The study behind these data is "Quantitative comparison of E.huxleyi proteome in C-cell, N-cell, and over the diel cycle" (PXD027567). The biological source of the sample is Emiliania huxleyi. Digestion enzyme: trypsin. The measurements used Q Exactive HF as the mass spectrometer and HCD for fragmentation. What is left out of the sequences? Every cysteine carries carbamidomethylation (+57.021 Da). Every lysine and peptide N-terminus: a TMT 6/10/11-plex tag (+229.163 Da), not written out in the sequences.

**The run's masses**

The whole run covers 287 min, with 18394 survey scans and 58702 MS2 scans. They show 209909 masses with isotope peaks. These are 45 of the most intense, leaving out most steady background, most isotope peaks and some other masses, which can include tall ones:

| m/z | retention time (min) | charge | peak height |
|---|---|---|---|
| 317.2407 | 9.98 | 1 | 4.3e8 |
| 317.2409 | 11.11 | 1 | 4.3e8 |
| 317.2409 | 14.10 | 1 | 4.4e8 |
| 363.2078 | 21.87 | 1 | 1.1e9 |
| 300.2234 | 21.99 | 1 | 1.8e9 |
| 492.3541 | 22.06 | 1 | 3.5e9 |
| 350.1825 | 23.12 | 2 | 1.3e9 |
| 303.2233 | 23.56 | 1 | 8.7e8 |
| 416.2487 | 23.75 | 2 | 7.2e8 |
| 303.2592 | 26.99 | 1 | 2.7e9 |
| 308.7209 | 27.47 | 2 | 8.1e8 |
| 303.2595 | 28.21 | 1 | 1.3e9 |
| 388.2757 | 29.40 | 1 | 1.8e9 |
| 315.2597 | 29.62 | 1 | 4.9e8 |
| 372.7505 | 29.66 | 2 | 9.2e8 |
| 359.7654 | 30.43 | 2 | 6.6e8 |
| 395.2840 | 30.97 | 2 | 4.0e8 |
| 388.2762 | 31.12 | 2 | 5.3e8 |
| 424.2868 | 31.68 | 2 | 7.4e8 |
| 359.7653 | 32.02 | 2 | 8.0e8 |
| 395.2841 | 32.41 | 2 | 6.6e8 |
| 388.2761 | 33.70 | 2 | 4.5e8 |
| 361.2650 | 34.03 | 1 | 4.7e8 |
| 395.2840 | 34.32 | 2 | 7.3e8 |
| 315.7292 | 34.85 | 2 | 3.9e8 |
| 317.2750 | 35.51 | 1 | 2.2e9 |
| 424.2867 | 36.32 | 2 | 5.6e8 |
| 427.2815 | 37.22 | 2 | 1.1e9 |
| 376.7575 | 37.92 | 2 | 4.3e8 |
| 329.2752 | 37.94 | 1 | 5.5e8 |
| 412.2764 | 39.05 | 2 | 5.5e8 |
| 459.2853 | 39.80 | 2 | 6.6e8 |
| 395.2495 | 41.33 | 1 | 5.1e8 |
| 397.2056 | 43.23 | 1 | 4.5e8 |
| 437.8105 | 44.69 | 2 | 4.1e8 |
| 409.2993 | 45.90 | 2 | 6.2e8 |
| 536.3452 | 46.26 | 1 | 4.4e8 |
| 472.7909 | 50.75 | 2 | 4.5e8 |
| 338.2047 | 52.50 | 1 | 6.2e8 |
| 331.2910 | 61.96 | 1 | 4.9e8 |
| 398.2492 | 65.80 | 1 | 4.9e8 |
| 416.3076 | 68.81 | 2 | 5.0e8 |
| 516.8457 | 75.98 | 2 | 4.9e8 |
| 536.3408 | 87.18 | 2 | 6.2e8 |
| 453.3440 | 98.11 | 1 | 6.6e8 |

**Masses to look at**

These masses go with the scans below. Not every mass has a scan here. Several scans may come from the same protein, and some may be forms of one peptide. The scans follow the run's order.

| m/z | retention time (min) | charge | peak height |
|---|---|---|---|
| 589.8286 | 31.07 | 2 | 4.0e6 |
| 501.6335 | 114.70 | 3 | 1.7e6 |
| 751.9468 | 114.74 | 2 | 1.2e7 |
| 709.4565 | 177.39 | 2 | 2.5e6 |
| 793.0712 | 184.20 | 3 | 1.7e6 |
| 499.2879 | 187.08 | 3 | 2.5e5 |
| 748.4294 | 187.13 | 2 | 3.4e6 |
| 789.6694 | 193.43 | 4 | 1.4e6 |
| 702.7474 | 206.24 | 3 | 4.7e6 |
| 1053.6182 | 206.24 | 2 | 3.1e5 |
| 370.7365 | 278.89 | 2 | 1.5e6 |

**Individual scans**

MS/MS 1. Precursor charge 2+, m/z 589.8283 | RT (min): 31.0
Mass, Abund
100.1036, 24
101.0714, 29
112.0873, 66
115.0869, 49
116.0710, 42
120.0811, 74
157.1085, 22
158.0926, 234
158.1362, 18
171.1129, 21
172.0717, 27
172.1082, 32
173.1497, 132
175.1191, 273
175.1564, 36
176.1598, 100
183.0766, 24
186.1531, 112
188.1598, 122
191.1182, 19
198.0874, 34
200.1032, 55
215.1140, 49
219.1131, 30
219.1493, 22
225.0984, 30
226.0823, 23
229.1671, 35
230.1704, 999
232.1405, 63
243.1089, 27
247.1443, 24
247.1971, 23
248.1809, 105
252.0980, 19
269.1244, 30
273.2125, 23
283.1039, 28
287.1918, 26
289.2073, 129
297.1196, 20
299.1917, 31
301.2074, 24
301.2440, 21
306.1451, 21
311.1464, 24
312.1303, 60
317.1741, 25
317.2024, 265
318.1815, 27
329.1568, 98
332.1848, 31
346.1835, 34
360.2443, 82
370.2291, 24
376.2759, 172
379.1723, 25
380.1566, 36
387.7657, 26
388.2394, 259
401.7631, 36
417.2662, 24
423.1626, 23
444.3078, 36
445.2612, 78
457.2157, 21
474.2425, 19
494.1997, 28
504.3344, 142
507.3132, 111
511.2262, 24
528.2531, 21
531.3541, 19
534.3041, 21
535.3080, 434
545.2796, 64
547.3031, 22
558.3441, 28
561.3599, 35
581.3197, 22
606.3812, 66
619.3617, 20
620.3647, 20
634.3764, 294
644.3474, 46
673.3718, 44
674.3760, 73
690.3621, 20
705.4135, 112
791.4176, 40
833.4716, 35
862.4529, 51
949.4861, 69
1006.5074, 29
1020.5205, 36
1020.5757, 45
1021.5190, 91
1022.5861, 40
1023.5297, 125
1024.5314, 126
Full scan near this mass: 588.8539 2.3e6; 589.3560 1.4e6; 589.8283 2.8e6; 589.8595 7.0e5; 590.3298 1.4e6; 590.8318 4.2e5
Proposed sequence: SAFVAQNGR (confident, 99%)
Assigned peaks:
230.1704 tag ion
535.3080 b3
634.3764 b4
175.1191 y1
317.2024 b1
388.2394 b2
158.0926 y1-NH3
289.2073 a1
705.4135 b5
507.3132 a3
329.1568 y3-NH3
360.2443 a2
120.0811 F immonium
606.3812 a4
112.0873 R-NH3 immonium
545.2796 y5
232.1405 y2
200.1032 int AQ
862.4529 y8
215.1140 y2-NH3
644.3474 y6
791.4176 y7
833.4716 b6
346.1835 y3
172.1082 int AQ-CO
219.1131 int AF
101.0714 Q immonium
172.0717 int NG
318.1815 int AFV
243.1089 int QN
247.1443 int FV
370.2291 b2-H2O
157.1085 y1-H2O
581.3197 parent-NH3++
219.1493 int FV-CO
457.2157 y4-NH3
171.1129 int VA
528.2531 y5-NH3
191.1182 int AF-CO
474.2425 y4

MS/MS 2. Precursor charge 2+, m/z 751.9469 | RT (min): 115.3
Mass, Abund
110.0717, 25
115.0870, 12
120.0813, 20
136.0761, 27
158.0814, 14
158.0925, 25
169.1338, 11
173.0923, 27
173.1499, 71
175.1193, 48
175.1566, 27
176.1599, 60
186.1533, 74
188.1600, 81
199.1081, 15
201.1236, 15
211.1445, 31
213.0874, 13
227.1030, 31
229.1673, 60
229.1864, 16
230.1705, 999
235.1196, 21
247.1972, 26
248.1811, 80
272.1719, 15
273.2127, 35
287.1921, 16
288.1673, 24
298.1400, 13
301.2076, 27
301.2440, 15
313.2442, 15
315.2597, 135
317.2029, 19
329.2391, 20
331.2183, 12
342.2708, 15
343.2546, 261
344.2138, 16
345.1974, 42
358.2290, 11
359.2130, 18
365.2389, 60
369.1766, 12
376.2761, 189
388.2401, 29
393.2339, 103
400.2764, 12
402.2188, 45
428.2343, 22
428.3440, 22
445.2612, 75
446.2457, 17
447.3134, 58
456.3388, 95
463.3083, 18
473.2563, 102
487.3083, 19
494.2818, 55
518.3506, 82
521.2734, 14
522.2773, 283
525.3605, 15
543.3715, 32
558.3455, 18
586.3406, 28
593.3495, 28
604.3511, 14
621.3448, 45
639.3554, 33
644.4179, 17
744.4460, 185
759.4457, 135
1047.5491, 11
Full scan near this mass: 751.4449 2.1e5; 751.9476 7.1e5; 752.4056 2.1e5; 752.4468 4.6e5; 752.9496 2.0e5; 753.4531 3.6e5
Proposed sequence: LLSTDPEAAK (confident, 99%)
Assigned peaks:
230.1705 tag ion
343.2546 b1
376.2761 y1
744.4460 y5
759.4457 b5
315.2597 a1
456.3388 b2
518.3506 y3
447.3134 y2
543.3715 b3
428.3440 a2
644.4179 b4
525.3605 b3-H2O
298.1400 int PEA
369.1766 int PEAA
1047.5491 y8

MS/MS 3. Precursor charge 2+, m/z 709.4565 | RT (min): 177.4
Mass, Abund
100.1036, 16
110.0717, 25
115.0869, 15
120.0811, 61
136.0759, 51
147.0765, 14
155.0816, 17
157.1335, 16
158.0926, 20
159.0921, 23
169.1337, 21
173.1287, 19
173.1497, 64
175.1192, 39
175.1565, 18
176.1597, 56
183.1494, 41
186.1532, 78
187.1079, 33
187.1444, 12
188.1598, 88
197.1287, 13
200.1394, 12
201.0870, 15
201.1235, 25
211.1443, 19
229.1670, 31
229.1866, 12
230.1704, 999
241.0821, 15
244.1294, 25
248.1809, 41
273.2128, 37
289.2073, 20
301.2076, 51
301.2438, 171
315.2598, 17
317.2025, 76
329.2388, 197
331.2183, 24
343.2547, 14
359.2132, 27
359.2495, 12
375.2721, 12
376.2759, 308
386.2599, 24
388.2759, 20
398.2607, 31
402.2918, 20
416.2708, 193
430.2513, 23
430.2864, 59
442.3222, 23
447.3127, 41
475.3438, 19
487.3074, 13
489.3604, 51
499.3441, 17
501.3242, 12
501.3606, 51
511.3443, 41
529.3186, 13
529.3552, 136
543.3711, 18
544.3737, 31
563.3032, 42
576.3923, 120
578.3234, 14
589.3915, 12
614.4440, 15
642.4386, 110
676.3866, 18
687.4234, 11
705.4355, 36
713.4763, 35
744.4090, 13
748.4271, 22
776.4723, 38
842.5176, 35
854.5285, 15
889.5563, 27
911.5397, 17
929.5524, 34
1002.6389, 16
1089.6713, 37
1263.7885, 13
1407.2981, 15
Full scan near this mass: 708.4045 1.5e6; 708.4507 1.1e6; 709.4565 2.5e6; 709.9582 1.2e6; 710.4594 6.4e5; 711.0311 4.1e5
Proposed sequence: VSLLAESLK (confident, 99%)
Assigned peaks:
230.1704 tag ion
376.2759 y1
329.2388 b1
416.2708 b2
301.2438 a1
529.3552 b3
576.3923 y3
642.4386 b4
489.3604 y2
501.3606 a3
511.3443 b3-H2O
776.4723 y5
1089.6713 y8
705.4355 y4
713.4763 b5
842.5176 b6
929.5524 b7
398.2607 b2-H2O
889.5563 y6
388.2759 a2
911.5397 b7-H2O
1002.6389 y7
614.4440 a4
359.2495 y1-NH3
687.4234 y4-H2O

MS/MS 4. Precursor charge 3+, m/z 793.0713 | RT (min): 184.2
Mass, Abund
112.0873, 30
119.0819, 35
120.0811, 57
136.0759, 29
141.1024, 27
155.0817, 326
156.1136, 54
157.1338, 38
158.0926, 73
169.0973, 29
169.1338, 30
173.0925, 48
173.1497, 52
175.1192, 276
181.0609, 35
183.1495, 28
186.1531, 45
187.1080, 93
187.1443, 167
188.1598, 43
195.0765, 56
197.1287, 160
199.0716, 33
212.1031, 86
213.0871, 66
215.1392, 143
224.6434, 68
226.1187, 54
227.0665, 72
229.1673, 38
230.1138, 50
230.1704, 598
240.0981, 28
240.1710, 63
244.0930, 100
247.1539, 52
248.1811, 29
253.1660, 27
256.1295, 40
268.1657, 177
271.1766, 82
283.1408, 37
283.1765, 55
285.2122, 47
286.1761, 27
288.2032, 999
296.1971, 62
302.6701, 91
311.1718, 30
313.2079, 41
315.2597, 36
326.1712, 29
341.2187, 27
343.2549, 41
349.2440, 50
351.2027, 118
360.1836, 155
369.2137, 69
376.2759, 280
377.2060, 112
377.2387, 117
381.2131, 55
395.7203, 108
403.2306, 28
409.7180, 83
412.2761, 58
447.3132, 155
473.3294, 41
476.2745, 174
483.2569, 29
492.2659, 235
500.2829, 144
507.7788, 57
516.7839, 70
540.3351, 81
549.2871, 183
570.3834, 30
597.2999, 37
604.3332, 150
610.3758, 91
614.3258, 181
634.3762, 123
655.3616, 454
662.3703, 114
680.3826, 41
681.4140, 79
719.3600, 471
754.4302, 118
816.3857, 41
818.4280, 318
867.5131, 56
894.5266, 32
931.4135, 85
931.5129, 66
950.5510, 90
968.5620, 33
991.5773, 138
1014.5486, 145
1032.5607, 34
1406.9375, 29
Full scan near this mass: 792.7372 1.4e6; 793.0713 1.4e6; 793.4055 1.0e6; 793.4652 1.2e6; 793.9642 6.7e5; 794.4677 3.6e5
Proposed sequence: M(+15.99)VQDVLTLATQDSDNPDLR picked at isotope +1 (confident, 99%)
Assigned peaks:
288.2032 y2
230.1704 tag ion
719.3600 b4
655.3616 b4-CH4SO
818.4280 b5
175.1192 y1
614.3258 y5
268.1657 int TLA-H2O
476.2745 b2
604.3332 b3
1014.5486 b7-H2O
500.2829 y4
754.4302 b5-CH4SO
377.2060 b1
931.4135 y8
271.1766 y2-NH3
540.3351 b3-CH4SO
158.0926 y1-NH3
931.5129 b6
412.2761 b2-CH4SO
867.5131 b6-CH4SO
816.3857 y7
597.2999 y5-NH3
1032.5607 b7
968.5620 b7-CH4SO
112.0873 R-NH3 immonium
326.1712 int PDL
483.2569 y4-NH3
403.2306 y3
286.1761 int TLA

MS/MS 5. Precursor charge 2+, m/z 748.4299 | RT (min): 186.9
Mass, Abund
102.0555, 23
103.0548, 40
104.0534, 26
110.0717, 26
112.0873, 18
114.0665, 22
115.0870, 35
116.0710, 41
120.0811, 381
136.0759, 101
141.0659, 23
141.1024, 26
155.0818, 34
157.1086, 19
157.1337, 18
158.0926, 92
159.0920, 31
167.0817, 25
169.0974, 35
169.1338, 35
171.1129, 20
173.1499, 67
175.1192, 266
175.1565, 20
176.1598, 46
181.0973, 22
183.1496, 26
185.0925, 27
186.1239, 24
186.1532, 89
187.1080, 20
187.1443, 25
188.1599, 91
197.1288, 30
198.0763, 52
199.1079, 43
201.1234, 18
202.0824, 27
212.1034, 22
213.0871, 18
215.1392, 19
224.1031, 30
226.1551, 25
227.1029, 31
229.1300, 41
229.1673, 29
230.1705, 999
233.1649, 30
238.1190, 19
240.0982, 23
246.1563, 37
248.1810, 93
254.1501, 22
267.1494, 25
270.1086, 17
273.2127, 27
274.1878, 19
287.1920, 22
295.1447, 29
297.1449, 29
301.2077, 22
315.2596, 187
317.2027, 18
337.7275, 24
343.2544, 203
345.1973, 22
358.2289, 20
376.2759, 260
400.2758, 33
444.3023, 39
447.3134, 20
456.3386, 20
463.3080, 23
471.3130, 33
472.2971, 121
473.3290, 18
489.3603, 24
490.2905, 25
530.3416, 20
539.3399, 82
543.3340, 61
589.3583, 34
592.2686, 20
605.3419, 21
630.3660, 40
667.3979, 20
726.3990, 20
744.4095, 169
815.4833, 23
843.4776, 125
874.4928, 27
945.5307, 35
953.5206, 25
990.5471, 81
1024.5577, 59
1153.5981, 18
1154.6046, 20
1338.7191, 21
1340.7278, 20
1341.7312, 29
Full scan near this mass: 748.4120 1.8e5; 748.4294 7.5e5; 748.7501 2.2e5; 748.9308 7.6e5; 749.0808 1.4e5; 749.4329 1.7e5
Proposed sequence: LEASNVFFIAR (confident, 99%)
Assigned peaks:
230.1705 tag ion
120.0811 F immonium
175.1192 y1
343.2544 b1
315.2596 a1
744.4095 b5
843.4776 b6
472.2971 b2
158.0926 y1-NH3
990.5471 b7
543.3340 b3
1024.5577 y9
229.1300 y2-NH3
630.3660 b4
444.3023 a2
246.1563 y2
953.5206 y8
102.0555 E immonium
815.4833 a6
726.3990 b5-H2O
1154.6046 y10 isotope
157.1086 y1-H2O
1153.5981 y10
112.0873 R-NH3 immonium

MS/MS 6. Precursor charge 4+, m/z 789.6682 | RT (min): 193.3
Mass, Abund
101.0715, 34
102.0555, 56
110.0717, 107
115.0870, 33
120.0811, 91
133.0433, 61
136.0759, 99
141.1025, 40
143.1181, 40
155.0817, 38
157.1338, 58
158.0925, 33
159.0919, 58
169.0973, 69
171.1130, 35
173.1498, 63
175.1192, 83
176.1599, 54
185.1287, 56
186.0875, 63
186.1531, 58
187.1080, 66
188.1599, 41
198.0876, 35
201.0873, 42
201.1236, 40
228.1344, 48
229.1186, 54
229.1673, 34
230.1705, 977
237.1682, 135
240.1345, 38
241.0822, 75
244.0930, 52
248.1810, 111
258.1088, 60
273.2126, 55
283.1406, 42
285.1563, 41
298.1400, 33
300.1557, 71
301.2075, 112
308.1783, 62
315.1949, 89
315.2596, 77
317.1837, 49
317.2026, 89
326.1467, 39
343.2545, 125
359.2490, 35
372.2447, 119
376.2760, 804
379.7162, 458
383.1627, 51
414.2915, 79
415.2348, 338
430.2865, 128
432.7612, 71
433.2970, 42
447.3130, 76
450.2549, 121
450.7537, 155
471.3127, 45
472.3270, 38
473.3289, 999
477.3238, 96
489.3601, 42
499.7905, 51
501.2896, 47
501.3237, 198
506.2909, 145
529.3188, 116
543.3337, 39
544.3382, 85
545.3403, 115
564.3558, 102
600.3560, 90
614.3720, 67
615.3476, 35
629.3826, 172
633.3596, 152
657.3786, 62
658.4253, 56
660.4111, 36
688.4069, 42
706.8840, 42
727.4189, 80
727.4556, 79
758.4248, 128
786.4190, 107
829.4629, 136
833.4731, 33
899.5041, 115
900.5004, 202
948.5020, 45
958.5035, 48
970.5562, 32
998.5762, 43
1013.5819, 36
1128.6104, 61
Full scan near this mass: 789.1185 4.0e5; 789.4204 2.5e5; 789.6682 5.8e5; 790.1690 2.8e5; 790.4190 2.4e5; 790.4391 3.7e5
Proposed sequence: SIAQEAALDVQGIGPANENVDSLCPK picked at isotope +1 (probable, 95%)
Assigned peaks:
473.3289 y2
230.1705 tag ion
376.2760 y1
900.5004 b7
501.3237 b3
629.3826 b4
633.3596 y3
829.4629 b6
237.1682 y2++
758.4248 b5
430.2865 b2
317.2026 b1
300.1557 int ALD
133.0433 C(cam) immonium
1128.6104 b9
102.0555 E immonium
317.1837 y3++
228.1344 int GIG
948.5020 y6
283.1406 int PAN
285.1563 int VQG
1013.5819 b8
359.2490 y1-NH3
615.3476 y3-H2O
101.0715 Q immonium
833.4731 y5

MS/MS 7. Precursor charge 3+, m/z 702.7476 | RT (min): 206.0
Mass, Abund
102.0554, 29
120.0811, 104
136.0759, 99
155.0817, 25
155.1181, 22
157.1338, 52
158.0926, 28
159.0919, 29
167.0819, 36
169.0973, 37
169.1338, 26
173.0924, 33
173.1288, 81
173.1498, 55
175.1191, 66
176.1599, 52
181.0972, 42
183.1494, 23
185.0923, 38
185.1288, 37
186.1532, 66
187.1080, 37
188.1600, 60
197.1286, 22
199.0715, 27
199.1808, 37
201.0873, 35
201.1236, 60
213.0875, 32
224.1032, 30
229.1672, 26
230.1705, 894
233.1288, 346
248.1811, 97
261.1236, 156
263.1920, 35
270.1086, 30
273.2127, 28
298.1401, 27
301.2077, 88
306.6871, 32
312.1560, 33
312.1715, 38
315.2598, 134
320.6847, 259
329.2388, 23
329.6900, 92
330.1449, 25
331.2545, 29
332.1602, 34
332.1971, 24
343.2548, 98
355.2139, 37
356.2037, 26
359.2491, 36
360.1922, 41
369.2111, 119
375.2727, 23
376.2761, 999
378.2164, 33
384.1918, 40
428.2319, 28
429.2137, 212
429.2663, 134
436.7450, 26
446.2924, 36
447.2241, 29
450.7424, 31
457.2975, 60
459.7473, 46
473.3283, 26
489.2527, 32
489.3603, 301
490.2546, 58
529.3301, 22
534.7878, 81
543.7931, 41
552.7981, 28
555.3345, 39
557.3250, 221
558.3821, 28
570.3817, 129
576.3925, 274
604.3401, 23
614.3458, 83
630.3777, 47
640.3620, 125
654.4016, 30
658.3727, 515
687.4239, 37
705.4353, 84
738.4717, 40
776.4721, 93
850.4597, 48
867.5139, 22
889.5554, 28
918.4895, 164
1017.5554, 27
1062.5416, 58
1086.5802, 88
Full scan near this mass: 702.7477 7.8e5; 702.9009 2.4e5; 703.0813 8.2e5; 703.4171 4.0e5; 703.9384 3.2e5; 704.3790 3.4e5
Against scan 3, this peptide measures about 688.32 Da heavier. Shared peaks include that scan's y1, y2, y3, y4, y5 and y6. Moved by the same mass: that scan's b1 to 1017.5554 (b7 here).
Proposed sequence: AQQTPYVSLLAESLK (confident, 99%)
Assigned peaks:
376.2761 y1
230.1705 tag ion
658.3727 b4
489.3603 y2
576.3925 y3
557.3250 b3
918.4895 b6
429.2663 b2
640.3620 b4-H2O
136.0759 Y immonium
776.4721 y5
301.2077 b1
1086.5802 b8-H2O
705.4353 y4
630.3777 a4
360.1922 int PYV
687.4239 y4-H2O
359.2491 y1-NH3
447.2241 int PYVS
102.0554 E immonium
273.2127 a1
558.3821 y3-H2O
889.5554 y6
1017.5554 b7
529.3301 a3

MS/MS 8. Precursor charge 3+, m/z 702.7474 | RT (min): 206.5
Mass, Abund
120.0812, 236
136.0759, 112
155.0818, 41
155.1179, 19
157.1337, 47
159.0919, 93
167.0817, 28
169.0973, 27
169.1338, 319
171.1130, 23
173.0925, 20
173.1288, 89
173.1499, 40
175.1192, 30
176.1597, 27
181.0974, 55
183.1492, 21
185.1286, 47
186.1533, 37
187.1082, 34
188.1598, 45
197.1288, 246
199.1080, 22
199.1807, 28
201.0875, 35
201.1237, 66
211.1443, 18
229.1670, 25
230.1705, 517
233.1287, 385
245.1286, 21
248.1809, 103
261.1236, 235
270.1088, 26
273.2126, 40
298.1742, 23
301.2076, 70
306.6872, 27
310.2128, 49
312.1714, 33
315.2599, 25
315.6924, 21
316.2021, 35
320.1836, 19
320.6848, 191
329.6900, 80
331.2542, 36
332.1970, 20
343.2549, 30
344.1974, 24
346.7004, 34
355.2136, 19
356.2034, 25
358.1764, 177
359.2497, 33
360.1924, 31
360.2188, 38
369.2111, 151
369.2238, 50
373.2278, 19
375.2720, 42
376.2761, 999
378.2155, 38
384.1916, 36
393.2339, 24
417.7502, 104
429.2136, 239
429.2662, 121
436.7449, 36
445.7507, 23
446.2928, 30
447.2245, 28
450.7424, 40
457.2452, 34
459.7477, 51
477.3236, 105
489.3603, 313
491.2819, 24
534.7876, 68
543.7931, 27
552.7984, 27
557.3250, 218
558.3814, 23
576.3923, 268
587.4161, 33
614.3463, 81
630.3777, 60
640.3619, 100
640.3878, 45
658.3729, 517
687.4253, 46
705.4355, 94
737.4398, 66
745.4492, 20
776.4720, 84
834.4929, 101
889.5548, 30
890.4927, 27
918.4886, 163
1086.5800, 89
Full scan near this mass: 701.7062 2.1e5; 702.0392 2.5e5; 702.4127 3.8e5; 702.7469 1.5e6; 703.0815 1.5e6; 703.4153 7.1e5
The same precursor as scan 7. The peaks in common include scan 7's b4, b6, y1, y2, y3, y4, y5 and y6.
Proposed sequence: AQQTPYVSLLAESLK (confident, 99%)
Assigned peaks:
376.2761 y1
658.3729 b4
230.1705 tag ion
489.3603 y2
576.3923 y3
557.3250 b3
918.4886 b6
429.2662 b2
136.0759 Y immonium
640.3619 b4-H2O
705.4355 y4
1086.5800 b8-H2O
776.4720 y5
301.2076 b1
630.3777 a4
687.4253 y4-H2O
273.2126 a1
359.2497 y1-NH3
360.1924 int PYV
889.5548 y6
447.2245 int PYVS
890.4927 a6
558.3814 y3-H2O

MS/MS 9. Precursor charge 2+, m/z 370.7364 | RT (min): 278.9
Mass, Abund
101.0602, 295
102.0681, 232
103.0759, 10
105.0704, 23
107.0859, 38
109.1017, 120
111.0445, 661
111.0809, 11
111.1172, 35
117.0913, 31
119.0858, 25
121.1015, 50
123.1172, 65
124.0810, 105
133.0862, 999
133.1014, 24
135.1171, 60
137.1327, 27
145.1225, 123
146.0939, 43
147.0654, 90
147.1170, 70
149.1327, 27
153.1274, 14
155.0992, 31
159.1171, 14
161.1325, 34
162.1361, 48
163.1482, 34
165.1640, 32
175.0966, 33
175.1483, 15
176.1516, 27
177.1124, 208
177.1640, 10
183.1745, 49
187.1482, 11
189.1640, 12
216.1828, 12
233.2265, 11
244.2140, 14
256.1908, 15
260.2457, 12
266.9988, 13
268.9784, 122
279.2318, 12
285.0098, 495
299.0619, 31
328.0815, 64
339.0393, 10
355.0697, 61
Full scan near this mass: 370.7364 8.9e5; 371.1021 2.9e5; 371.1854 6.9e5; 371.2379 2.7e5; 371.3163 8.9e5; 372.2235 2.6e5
Proposed sequence: unassigned

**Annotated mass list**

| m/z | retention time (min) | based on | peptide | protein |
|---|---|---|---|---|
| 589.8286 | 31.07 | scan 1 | SAFVAQNGR | AP2B1 |
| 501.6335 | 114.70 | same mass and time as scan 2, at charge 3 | LLSTDPEAAK | AP2B1 |
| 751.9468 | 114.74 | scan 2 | LLSTDPEAAK | AP2B1 |
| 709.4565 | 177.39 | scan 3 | VSLLAESLK | AP2B1 |
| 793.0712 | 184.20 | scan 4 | M(+15.99)VQDVLTLATQDSDNPDLR picked at isotope +1 | AP2B1 |
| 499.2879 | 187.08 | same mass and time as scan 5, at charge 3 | LEASNVFFIAR | AP2B1 |
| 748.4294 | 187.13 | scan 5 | LEASNVFFIAR | AP2B1 |
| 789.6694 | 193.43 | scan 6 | SIAQEAALDVQGIGPANENVDSLCPK picked at isotope +1 | AP2B1 |
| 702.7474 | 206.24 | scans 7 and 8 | AQQTPYVSLLAESLK | AP2B1 |
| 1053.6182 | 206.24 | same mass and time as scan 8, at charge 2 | AQQTPYVSLLAESLK | AP2B1 |
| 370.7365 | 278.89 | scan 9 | unknown | - |

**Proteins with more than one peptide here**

- Scans 1, 2, 3, 4, 5, 6, 7 and 8: 7 peptides of Adaptor protein 2 beta subunit 1 (AP2B1, R1DKK4). These scans cover residues 522-540, 549-558, 719-727, 837-873 and 914-928 of its 933 residues.